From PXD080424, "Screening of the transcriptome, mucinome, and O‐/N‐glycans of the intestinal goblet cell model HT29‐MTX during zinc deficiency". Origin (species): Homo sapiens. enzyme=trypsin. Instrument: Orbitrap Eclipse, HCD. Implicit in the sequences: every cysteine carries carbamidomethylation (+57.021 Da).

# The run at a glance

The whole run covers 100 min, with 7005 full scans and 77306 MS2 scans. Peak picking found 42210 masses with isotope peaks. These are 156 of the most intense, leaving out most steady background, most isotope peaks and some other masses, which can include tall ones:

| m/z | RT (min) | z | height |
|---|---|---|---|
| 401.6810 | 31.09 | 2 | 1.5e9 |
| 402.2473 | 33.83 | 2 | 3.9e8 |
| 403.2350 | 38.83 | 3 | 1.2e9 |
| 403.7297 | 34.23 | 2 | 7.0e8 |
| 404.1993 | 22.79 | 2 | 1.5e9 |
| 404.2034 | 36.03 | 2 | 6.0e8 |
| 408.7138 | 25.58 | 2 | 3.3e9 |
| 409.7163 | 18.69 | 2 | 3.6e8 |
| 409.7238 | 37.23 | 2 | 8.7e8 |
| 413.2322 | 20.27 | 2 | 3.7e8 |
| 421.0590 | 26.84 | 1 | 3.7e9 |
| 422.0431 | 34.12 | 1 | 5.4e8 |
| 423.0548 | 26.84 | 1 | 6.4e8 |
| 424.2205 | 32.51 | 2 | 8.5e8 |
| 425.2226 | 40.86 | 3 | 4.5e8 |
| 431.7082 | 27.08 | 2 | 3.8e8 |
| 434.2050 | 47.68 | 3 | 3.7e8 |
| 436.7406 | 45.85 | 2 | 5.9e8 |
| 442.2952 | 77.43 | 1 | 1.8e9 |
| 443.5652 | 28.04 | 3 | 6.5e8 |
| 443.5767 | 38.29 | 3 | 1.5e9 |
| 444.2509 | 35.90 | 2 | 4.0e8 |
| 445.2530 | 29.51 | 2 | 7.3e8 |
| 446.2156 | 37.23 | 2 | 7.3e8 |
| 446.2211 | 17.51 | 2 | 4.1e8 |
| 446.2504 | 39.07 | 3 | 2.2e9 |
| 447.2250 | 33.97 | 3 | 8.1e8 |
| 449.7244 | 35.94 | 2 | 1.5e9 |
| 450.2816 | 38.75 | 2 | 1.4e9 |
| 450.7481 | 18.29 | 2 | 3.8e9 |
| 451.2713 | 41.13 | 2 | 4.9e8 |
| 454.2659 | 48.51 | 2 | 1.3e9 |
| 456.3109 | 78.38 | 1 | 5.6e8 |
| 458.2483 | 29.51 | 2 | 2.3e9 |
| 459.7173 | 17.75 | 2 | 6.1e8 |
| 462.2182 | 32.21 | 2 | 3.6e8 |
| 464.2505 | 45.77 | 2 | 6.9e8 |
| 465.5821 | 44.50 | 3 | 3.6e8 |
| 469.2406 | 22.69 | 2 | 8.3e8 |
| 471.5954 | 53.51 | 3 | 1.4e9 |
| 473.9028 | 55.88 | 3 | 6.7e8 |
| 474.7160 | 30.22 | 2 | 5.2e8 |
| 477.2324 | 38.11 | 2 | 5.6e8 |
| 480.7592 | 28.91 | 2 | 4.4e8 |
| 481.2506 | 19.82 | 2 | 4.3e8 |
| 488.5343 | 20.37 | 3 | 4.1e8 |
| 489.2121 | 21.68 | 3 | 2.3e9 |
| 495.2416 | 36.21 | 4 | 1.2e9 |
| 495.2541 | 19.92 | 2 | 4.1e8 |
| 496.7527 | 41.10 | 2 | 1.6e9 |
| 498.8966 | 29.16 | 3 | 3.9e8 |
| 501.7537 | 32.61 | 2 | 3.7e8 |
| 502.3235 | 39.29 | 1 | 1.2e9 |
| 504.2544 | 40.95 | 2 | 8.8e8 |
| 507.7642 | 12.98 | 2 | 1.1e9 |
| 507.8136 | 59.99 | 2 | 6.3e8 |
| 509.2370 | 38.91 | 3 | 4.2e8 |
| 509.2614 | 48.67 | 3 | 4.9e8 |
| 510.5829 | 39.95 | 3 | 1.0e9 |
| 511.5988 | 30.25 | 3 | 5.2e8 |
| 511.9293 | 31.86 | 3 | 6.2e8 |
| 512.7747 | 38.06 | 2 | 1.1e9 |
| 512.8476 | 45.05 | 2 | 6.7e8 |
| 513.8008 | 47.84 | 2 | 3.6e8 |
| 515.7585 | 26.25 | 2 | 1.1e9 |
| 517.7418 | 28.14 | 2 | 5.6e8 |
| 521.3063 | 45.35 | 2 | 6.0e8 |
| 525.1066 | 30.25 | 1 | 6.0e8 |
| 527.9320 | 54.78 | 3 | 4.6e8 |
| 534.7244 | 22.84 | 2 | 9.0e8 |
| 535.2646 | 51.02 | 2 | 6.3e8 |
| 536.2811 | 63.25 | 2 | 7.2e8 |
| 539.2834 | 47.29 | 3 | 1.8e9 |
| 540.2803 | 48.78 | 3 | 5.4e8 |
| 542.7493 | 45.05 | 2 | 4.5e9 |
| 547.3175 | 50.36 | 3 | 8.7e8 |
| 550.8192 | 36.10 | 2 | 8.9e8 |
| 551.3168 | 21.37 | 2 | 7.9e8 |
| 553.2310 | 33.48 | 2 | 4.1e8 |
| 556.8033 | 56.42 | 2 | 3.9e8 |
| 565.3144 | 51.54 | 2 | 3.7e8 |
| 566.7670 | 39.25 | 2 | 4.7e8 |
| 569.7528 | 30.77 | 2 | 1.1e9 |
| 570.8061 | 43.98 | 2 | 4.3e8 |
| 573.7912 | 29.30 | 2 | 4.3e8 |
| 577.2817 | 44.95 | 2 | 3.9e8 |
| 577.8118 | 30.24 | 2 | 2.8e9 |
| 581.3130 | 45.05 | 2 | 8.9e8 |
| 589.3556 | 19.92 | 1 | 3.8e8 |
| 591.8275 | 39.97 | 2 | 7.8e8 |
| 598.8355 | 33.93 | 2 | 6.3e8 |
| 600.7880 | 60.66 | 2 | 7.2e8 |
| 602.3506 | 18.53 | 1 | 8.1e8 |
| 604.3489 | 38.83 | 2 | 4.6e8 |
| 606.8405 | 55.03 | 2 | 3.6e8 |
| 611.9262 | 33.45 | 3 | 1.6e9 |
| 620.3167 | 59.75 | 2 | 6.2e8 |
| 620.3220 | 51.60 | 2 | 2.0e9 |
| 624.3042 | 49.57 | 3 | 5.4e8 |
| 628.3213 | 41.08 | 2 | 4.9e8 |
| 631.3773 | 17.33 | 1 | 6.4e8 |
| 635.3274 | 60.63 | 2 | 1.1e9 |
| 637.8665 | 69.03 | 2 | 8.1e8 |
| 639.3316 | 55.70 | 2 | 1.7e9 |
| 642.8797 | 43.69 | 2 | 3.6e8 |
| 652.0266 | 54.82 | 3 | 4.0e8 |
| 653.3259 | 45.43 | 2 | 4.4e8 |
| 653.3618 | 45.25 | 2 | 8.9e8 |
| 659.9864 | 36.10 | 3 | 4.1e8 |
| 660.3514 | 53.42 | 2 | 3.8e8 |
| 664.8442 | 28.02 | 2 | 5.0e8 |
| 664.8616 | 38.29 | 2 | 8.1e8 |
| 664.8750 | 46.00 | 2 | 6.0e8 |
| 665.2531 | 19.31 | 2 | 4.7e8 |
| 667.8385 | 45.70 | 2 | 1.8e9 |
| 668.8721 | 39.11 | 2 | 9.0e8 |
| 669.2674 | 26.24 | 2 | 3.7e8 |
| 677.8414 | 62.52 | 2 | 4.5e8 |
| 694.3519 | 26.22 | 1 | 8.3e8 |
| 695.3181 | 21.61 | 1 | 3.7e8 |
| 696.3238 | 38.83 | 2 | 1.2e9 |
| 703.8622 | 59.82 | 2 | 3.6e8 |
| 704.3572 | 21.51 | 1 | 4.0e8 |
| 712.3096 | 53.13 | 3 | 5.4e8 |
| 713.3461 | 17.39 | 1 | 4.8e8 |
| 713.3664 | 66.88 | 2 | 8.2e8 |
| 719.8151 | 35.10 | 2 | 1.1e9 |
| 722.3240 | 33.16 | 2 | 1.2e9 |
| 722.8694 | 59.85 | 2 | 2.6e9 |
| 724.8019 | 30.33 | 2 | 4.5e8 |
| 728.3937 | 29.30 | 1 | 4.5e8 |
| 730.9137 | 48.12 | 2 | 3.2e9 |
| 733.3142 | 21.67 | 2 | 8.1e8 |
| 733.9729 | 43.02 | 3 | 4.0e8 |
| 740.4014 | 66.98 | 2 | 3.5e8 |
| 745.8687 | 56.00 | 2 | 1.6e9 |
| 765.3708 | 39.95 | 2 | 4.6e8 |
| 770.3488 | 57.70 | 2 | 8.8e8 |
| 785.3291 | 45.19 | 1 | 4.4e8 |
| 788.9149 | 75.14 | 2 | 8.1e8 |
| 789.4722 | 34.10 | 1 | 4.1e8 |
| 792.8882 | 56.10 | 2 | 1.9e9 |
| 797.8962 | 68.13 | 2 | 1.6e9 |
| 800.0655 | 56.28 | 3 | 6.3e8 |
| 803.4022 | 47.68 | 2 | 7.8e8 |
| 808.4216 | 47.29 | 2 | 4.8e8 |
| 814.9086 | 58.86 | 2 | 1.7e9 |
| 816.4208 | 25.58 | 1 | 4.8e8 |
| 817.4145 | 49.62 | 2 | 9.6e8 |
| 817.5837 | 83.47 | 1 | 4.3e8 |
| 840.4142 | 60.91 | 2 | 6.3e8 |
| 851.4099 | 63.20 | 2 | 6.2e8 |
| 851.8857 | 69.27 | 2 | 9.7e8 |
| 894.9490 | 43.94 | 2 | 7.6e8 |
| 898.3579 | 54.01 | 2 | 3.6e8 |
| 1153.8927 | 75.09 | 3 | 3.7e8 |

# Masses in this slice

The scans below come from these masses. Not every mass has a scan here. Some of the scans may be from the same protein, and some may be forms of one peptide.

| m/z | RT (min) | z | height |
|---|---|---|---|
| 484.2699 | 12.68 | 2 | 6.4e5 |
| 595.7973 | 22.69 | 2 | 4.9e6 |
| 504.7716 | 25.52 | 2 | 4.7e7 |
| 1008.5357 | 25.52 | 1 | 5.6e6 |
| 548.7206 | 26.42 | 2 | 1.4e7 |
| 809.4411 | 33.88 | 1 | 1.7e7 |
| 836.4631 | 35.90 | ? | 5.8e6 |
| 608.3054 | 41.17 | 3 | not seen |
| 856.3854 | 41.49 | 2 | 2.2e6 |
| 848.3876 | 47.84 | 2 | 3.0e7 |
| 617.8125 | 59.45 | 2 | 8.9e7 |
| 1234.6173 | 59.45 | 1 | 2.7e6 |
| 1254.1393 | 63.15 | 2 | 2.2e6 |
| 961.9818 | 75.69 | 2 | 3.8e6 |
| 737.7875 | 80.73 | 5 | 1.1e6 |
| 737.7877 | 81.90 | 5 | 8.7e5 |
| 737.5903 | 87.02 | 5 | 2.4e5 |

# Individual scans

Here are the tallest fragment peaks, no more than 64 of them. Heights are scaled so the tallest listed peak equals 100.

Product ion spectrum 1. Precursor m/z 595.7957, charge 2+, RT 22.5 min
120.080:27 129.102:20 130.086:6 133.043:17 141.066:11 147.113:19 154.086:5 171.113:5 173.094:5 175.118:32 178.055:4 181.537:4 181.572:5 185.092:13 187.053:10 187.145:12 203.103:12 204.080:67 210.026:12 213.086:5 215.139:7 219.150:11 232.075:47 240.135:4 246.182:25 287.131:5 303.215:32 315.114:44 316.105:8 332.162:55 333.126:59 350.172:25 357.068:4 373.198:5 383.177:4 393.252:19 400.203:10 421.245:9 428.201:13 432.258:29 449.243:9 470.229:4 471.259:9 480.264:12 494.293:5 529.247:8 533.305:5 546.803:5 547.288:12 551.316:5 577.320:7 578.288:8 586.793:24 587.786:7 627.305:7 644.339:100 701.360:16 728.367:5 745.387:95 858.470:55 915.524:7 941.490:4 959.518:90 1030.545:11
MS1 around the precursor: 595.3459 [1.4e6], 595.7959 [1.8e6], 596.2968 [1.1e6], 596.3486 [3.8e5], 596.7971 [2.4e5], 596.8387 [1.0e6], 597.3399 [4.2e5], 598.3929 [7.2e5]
Explained peaks:
175.118 y1 +R
303.215 y2 +K
432.258 y3 +E
547.288 y4 +D
644.339 y5 +P
745.387 y6 +T
373.198 y6^2
858.470 y7 +I
959.518 y8 +T
480.264 y8^2
232.075 b2 +CA
333.126 b3 +T
728.367 y6-NH3
471.259 y8-H2O^2
315.114 b3-H2O
428.201 b4-H2O
529.247 b5-H2O
133.043 a1
204.080 a2
586.793 precursor-H2O^2
173.094 int. AT
185.092 int. PD-CO
187.145 int. TI-CO
213.086 int. PD
215.139 int. TI
470.229 int. PDEK
Plausible peptides:
* CATITPDEKR: 99%

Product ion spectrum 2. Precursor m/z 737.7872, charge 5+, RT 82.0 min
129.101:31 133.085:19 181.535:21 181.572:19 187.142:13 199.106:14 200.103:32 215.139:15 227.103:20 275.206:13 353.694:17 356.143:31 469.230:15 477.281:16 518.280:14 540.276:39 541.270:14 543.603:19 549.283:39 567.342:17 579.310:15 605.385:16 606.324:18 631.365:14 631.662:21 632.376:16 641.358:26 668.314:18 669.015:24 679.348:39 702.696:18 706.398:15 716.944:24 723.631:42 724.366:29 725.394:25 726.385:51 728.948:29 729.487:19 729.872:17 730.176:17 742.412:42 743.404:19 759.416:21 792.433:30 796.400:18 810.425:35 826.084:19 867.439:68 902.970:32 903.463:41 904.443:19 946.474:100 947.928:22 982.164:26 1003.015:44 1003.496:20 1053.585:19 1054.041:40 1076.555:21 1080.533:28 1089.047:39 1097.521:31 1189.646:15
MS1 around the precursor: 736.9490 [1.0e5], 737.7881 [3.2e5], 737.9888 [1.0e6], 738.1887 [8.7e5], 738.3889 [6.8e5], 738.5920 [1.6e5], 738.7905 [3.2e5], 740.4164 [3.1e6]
Explained peaks:
275.206 y2 +KK
477.281 y4 +AM
679.348 y6 +SD
792.433 y7 +I
1076.555 y10 +GNI
1189.646 y11 +I
867.439 y16^2
902.970 y17^2 +A
946.474 y18^2 +S
1003.015 y19^2 +I
669.015 y19^3
702.696 y20^3 +T
1089.047 y21^2 +A
726.385 y21^3
641.358 b6
742.412 b7 +T
549.283 b10^2 +PEE
129.101 y1-H2O
725.394 b7-NH3
1080.533 b10-NH3
540.276 b10-H2O^2
1054.041 b21-NH3^2
199.106 int. TP
200.103 int. AQ
215.139 int. TI
227.103 int. PE
356.143 int. PEE
469.230 int. PEEI
Plausible peptides:
* QSKPVTTPEEIAQVATISAN[Deamidated]GDKEIGNIISDAMKK: 50%
* QSKPVTTPEEIAQVATISANGDKEIGN[Deamidated]IISDAMKK: 15%

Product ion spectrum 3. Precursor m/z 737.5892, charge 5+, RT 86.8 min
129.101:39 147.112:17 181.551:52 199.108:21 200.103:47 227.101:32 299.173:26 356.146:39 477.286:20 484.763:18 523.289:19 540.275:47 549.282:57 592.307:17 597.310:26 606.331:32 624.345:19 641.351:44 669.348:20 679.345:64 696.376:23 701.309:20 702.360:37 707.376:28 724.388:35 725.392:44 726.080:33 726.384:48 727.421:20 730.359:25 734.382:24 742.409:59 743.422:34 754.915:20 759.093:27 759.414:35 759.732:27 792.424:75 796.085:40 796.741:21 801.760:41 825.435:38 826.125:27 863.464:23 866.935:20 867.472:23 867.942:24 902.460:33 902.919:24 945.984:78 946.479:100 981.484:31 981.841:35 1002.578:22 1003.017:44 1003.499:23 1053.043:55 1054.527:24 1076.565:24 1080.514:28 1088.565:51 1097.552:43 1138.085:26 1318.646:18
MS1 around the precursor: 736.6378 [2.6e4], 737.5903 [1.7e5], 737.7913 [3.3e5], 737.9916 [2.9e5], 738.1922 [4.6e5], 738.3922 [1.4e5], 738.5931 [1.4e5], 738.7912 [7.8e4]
Explained peaks:
147.112 y1 +K
477.286 y4 +AMK
592.307 y5 +D
679.345 y6 +S
792.424 y7 +I
1076.565 y10 +GNI
866.935 y16^2
902.460 y17^2 +A
945.984 y18^2 +S
1053.043 y20^2 +TI
702.360 y20^3
1088.565 y21^2 +A
1138.085 y22^2 +V
801.760 y23^3 +Q
825.435 y24^3 +A
641.351 b6
742.409 b7 +T
484.763 b9^2 +PE
1097.552 b10 +E
549.282 b10^2
754.915 b14^2
129.101 y1-H2O
523.289 b5-NH3
624.345 b6-NH3
724.388 b7-H2O
725.392 b7-NH3
1080.514 b10-NH3
540.275 b10-H2O^2
597.310 b11-NH3^2
199.108 int. TP
200.103 int. AQ
227.101 int. PE
299.173 int. AQV
356.146 int. PEE
946.479 y18^2 M+1
Plausible peptides:
* QSKPVTTPEEIAQVATISANGDKEIGNIISDAMKK: 99%

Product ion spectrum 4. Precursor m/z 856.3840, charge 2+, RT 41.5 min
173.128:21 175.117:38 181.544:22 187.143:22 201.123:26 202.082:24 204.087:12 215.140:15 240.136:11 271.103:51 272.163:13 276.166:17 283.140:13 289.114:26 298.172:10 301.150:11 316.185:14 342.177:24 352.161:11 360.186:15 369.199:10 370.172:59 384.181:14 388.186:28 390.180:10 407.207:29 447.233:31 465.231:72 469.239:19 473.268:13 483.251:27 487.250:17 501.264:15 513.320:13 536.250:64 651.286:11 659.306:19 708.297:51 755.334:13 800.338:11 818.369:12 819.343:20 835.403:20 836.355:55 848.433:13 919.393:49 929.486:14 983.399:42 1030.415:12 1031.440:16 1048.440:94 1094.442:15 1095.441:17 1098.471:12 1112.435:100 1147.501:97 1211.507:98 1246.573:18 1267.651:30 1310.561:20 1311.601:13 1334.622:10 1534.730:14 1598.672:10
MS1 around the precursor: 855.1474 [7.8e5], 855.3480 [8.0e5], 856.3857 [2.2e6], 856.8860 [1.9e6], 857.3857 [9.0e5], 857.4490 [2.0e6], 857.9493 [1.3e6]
Explained peaks:
175.117 y1 +R
276.166 y2 +T
407.207 y3 +M
536.250 y4 +E
651.286 y5 +D
708.297 y6 +G
836.355 y7 +Q
983.399 y8 +M[Oxidation]
1112.435 y9 +E
1211.507 y10 +V
1310.561 y11 +V
1598.672 y15
201.123 b2 +IS
501.264 b6
390.180 y3-NH3
919.393 y8-CH4SO
1048.440 y9-CH4SO
1147.501 y10-CH4SO
1246.573 y11-CH4SO
240.136 b3-H2O
384.181 b5-H2O
483.251 b6-H2O
173.128 a2
473.268 a6
202.082 int. SGG
289.114 int. SGGS
301.150 int. GGSV
Plausible peptides:
* ISGGSVVEM[Oxidation]QGDEMTR: 99%

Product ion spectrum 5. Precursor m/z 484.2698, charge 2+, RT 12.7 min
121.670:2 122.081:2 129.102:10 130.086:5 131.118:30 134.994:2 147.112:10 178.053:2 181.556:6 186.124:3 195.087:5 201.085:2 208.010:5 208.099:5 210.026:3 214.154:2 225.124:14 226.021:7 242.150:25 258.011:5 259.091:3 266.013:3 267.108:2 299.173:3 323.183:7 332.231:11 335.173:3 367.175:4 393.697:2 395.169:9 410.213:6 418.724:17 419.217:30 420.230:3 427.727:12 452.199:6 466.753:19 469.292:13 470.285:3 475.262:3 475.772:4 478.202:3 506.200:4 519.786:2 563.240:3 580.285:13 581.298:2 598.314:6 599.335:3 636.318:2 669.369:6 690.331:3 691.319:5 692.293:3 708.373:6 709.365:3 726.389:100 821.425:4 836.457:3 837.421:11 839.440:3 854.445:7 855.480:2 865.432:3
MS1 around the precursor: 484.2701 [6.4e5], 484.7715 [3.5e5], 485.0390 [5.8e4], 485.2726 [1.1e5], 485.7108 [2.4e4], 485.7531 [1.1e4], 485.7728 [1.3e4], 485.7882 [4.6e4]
Explained peaks:
147.112 y1 +K
332.231 y3 +GK
469.292 y4 +H
669.369 y6 +AE
726.389 y7 +G
854.445 y8 +Q
427.727 y8^2
242.150 b2 +LQ
299.173 b3 +G
636.318 b6 +AEH
821.425 b8 +GK
129.102 y1-H2O
130.086 y1-NH3
581.298 y5-NH3
708.373 y7-H2O
709.365 y7-NH3
837.421 y8-NH3
418.724 y8-H2O^2
419.217 y8-NH3^2
225.124 b2-NH3
214.154 a2
475.262 precursor-H2O^2
186.124 int. GK
195.087 int. HG
201.085 int. AE
267.108 int. EH
323.183 int. HGK
395.169 int. GAEH
Plausible peptides:
* LQGAEHGKK: 99%

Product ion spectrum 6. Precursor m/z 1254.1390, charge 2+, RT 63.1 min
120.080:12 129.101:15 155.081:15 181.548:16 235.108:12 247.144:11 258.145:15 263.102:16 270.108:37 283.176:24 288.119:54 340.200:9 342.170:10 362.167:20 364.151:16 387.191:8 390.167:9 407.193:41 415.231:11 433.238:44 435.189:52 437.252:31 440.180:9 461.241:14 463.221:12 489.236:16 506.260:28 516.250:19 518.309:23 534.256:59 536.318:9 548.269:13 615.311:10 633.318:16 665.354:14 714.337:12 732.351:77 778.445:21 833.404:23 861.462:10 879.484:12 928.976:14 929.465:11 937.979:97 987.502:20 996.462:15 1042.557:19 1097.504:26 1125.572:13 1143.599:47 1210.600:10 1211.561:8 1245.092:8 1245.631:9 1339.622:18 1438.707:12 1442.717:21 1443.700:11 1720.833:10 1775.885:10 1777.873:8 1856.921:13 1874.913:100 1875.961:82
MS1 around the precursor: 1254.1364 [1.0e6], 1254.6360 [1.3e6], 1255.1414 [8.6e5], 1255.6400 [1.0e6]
Explained peaks:
433.238 y4
548.269 y5 +D
732.351 y7 +PS
833.404 y8 +T
996.462 y9 +Y
1097.504 y10 +T
1210.600 y11 +I
1339.622 y12 +E
1438.707 y13 +V
1777.873 y17
1874.913 y18 +P
937.979 y18^2
987.502 y19^2 +V
288.119 b3 +ATD
435.189 b4 +F
534.256 b5 +V
633.318 b6 +V
129.101 y1-H2O
258.145 y2-NH3
415.231 y4-H2O
714.337 y7-H2O
1856.921 y18-H2O
928.976 y18-H2O^2
929.465 y18-NH3^2
155.081 b2-H2O
270.108 b3-H2O
516.250 b5-H2O
615.311 b6-H2O
407.193 a4
506.260 a5
1245.631 precursor-NH3^2
235.108 int. DF-CO
247.144 int. FV
263.102 int. DF
283.176 int. PGK
340.200 int. GPGK
364.151 int. TDF
437.252 int. PGPGK
461.241 int. DFVV
463.221 int. TDFV
536.318 int. PGPGKV
120.080 immonium F
Plausible peptides:
* ATDFVVPGPGKVEITYTPSDGTQK: 99%

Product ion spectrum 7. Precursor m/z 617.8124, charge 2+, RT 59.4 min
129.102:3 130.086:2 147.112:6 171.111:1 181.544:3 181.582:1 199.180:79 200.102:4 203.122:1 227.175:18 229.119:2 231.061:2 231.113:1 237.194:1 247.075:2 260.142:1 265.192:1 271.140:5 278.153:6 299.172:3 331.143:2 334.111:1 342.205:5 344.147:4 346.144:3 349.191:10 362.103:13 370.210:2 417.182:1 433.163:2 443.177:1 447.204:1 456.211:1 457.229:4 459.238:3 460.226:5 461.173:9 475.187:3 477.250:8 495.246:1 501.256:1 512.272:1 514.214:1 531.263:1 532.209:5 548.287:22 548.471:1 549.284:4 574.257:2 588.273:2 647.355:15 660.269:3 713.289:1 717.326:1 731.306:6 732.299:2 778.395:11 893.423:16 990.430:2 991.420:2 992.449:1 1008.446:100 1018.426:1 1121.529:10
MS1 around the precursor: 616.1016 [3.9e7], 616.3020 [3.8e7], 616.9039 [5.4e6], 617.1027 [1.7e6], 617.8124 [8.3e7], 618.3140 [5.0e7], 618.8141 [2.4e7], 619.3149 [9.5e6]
Explained peaks:
147.112 y1 +K
278.153 y2 +M
349.191 y3 +A
477.250 y4 +Q
548.287 y5 +A
647.355 y6 +V
778.395 y7 +M
893.423 y8 +D
1008.446 y9 +D
1121.529 y10 +I
227.175 b2 +LI
342.205 b3 +D
457.229 b4 +D
588.273 b5 +M
129.102 y1-H2O
130.086 y1-NH3
260.142 y2-H2O
459.238 y4-H2O
460.226 y4-NH3
531.263 y5-NH3
990.430 y9-H2O
991.420 y9-NH3
199.180 a2
171.111 int. VA
200.102 int. AQ
229.119 int. ID
231.061 int. DD
247.075 int. DM
271.140 int. AQA
299.172 int. VAQ
331.143 int. QAM
344.147 int. IDD
346.144 int. DMV
362.103 int. DDM
370.210 int. VAQA
417.182 int. DMVA
461.173 int. DDMV
475.187 int. IDDM
Plausible peptides:
* LIDDMVAQAMK: 99%

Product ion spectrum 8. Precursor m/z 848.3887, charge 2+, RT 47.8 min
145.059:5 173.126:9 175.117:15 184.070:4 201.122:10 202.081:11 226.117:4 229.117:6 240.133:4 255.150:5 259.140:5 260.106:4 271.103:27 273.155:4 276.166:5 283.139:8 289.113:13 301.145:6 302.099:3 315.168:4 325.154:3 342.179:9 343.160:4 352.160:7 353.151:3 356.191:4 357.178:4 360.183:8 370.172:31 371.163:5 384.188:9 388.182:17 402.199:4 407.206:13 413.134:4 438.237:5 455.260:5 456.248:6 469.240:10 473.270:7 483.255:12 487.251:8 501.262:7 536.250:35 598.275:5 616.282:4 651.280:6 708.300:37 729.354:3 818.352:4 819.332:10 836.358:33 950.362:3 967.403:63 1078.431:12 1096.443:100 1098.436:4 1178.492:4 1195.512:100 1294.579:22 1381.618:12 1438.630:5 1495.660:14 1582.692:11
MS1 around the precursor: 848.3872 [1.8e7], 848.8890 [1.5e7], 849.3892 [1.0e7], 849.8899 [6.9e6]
Relative to scan 4, this peptide measures about 15.99 Da lighter. Shared peaks include that scan's b6, y1, y2, y3, y4, y5, y6 and y7. Moved by the same mass: scan 4's y8 to 967.403, y9 to 1096.443, y10 to 1195.512, y11 to 1294.579, y15 to 1582.692.
Explained peaks:
175.117 y1 +R
276.166 y2 +T
407.206 y3 +M
536.250 y4 +E
651.280 y5 +D
708.300 y6 +G
836.358 y7 +Q
967.403 y8 +M
1096.443 y9 +E
1195.512 y10 +V
1294.579 y11 +V
1381.618 y12 +S
1438.630 y13 +G
1495.660 y14 +G
1582.692 y15 +S
201.122 b2 +IS
315.168 b4 +GG
402.199 b5 +S
501.262 b6 +V
259.140 y2-NH3
818.352 y7-H2O
819.332 y7-NH3
950.362 y8-NH3
1078.431 y9-H2O
1178.492 y10-NH3
240.133 b3-H2O
384.188 b5-H2O
483.255 b6-H2O
173.126 a2
473.270 a6
202.081 int. SGG
229.117 int. VE
260.106 int. MQ
289.113 int. SGGS
302.099 int. GDE
Plausible peptides:
* ISGGSVVEMQGDEMTR: 99%

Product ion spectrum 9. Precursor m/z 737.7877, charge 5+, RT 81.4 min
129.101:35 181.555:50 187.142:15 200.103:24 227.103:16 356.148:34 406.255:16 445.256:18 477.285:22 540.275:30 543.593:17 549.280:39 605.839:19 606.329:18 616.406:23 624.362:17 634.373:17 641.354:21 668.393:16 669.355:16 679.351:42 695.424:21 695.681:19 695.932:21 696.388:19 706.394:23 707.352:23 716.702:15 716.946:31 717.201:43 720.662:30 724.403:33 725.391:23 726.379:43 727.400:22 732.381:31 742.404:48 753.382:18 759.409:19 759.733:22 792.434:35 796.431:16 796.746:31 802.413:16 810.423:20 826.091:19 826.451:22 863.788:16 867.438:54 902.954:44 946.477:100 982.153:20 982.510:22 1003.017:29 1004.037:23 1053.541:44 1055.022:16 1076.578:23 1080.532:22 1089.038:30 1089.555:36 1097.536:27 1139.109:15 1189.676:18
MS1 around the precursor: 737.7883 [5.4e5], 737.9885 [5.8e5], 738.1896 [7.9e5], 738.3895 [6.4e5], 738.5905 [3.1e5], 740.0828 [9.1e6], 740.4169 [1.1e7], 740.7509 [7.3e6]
Against scan 3, this peptide measures about 0.99 Da heavier. Recurring here: scan 3's b6, b7, b10, b10^2, y4, y6, y7 and y10. Shifted by that mass, divided by the ion's charge: scan 3's y16^2 to 867.438, y17^2 to 902.954, y18^2 to 946.477, y20^2 to 1053.541, y21^2 to 1089.038.
Explained peaks:
406.255 y3 +MKK
477.285 y4 +A
679.351 y6 +SD
792.434 y7 +I
1076.578 y10 +GNI
1189.676 y11 +I
867.438 y16^2
902.954 y17^2 +A
946.477 y18^2 +S
1003.017 y19^2 +I
1053.541 y20^2 +T
1089.038 y21^2 +A
726.379 y21^3
759.409 y22^3 +V
641.354 b6
742.404 b7 +T
1097.536 b10 +PEE
549.280 b10^2
129.101 y1-H2O
724.403 b7-H2O
725.391 b7-NH3
1080.532 b10-NH3
540.275 b10-H2O^2
200.103 int. AQ
227.103 int. PE
356.148 int. PEE
Plausible peptides:
* QSKPVTTPEEIAQVATISAN[Deamidated]GDKEIGNIISDAMKK: 80%

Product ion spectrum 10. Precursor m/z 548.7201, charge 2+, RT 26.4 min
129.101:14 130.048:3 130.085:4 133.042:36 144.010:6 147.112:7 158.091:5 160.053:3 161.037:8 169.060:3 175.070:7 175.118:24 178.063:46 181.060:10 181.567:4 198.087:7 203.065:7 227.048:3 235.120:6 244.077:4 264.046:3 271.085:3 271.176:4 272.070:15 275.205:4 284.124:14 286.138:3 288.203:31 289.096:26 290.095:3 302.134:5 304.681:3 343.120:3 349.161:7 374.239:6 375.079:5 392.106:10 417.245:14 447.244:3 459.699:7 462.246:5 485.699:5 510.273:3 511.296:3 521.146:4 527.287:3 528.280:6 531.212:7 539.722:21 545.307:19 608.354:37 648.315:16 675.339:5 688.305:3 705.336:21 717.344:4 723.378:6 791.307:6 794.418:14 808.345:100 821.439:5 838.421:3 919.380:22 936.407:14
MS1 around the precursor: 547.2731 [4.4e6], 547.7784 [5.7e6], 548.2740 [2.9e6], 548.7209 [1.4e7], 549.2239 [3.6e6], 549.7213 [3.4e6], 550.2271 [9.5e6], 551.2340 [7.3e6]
Explained peaks:
175.118 y1 +R
936.407 y8
521.146 b4
158.091 y1-NH3
919.380 y8-NH3
459.699 y8-H2O^2
133.042 a1
539.722 precursor-H2O^2
Plausible peptides:
* CNDMMNVGR: 90%
Probably co-isolated: DSVADPHNLK/2 at m/z 548.28, with y1 147.112, b2 203.065, b3 302.134, y3 374.239, y4 511.296, y5 608.354, y6 723.378, y7 794.418

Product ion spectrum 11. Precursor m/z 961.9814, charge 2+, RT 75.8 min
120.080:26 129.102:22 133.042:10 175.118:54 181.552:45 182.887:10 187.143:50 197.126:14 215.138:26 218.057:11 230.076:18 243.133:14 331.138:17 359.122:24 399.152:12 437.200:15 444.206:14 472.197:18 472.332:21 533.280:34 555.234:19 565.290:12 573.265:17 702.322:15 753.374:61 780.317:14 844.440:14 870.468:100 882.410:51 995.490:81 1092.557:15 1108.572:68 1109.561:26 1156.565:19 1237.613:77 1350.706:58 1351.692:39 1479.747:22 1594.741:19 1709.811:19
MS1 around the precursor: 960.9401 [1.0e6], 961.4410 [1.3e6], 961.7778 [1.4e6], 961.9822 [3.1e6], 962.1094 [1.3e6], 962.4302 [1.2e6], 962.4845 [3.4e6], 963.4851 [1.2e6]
Explained peaks:
175.118 y1 +R
753.374 y6
882.410 y7 +E
995.490 y8 +I
1108.572 y9 +I
1237.613 y10 +E
1350.706 y11 +L
1479.747 y12 +E
215.138 b2 +TL
444.206 b4 +ND
197.126 b2-H2O
555.234 b5-H2O
187.143 a2
230.076 int. ND
243.133 int. EL
120.080 immonium F
Plausible peptides:
* TLNDELEIIEGMKFDR: 99%

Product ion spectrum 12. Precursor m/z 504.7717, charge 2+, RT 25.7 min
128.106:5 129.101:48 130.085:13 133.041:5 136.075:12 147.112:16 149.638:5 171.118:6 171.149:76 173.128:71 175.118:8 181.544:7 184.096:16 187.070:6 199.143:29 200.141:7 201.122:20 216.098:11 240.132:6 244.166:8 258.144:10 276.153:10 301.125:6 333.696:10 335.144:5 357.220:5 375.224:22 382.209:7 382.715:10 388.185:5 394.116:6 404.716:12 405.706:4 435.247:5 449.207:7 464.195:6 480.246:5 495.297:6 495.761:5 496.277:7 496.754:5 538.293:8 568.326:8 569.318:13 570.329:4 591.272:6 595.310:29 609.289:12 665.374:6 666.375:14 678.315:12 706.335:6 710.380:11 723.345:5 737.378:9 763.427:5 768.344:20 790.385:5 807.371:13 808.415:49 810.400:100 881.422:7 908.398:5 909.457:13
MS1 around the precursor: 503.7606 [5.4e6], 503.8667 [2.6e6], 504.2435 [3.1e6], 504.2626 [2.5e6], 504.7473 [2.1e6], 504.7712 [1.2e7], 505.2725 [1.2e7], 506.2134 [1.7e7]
Explained peaks:
147.112 y1 +K
276.153 y2 +E
480.246 y4 +GF
609.289 y5 +E
737.378 y6 +K
808.415 y7 +A
404.716 y7^2
201.122 b2 +SI
129.101 y1-H2O
130.085 y1-NH3
258.144 y2-H2O
591.272 y5-H2O
173.128 a2
244.166 a3
495.761 precursor-H2O^2
Plausible peptides:
* SIAKEGFEK: 99%

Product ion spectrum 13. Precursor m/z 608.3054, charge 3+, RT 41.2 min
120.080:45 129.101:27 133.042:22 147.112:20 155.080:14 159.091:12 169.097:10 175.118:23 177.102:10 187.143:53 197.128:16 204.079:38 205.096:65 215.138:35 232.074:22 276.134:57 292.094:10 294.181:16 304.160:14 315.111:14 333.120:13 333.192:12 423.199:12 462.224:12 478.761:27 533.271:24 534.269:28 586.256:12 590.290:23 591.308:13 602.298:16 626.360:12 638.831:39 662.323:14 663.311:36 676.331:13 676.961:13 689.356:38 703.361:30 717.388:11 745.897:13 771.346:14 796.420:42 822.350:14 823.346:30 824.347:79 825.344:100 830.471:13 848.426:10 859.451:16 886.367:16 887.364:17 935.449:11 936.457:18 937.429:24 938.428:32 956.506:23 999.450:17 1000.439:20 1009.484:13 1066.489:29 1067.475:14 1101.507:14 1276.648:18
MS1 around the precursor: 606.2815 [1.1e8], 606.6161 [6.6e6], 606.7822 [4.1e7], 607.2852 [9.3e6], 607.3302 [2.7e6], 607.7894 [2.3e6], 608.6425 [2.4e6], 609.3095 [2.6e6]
Against scan 1, this peptide measures about 632.32 Da heavier. Shared peaks include scan 1's b2 and b3. Shifted by that mass, divided by the ion's charge: scan 1's y5 to 1276.648 (y10 here), y6^2 to 689.356 (y11^2 here), y8^2 to 796.420 (y13^2 here).
Explained peaks:
147.112 y1 +K
294.181 y2 +F
1276.648 y10
638.831 y10^2
689.356 y11^2 +T
745.897 y12^2 +I
796.420 y13^2 +T
232.074 b2 +CA
333.120 b3 +T
129.101 y1-H2O
315.111 b3-H2O
999.450 b9-NH3
133.042 a1
204.079 a2
602.298 precursor-H2O^3
120.080 immonium F
Plausible peptides:
* CATITPDEKRVEEFK: 90%

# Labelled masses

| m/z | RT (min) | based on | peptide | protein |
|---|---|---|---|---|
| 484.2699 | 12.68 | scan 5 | LQGAEHGKK | DYNC1LI2 |
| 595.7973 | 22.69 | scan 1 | CATITPDEKR | IDH1 |
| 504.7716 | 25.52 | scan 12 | SIAKEGFEK | HSPD1 |
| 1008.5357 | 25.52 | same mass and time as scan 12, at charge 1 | SIAKEGFEK | HSPD1 |
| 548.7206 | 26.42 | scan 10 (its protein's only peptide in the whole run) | CNDMMNVGR | TRIO (rests on one peptide) |
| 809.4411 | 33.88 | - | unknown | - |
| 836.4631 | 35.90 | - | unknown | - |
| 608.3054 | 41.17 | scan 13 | CATITPDEKRVEEFK | IDH1 |
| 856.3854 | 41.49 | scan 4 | ISGGSVVEM[Oxidation]QGDEMTR | IDH1 |
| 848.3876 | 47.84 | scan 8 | ISGGSVVEMQGDEMTR | IDH1 |
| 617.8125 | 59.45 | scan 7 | LIDDMVAQAMK | IDH1 |
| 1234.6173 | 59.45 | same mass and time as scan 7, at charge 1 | LIDDMVAQAMK | IDH1 |
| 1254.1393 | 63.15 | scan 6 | ATDFVVPGPGKVEITYTPSDGTQK | IDH1 |
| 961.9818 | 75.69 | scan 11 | TLNDELEIIEGMKFDR | HSPD1 |
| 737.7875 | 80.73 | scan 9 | QSKPVTTPEEIAQVATISAN[Deamidated]GDKEIGNIISDAMKK (uncertain) | HSPD1, if the peptide is right |
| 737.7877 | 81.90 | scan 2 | QSKPVTTPEEIAQVATISAN[Deamidated]GDKEIGNIISDAMKK (only a guess) | HSPD1, if the peptide is right |
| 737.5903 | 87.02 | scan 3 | QSKPVTTPEEIAQVATISANGDKEIGNIISDAMKK | HSPD1 |

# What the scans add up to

- Scans 1, 4, 6, 7, 8 and 13: 5 peptides of Isocitrate dehydrogenase [NADP] cytoplasmic (IDH1, O75874). These scans cover residues 5-20, 73-87, 141-164 and 250-260 of its 414 residues.
- Scans 3, 11 and 12: 3 peptides of 60 kDa heat shock protein, mitochondrial (HSPD1, P10809). These scans cover residues 122-130, 158-192 and 206-221 of its 573 residues. Scans 2 and 9 may belong here too.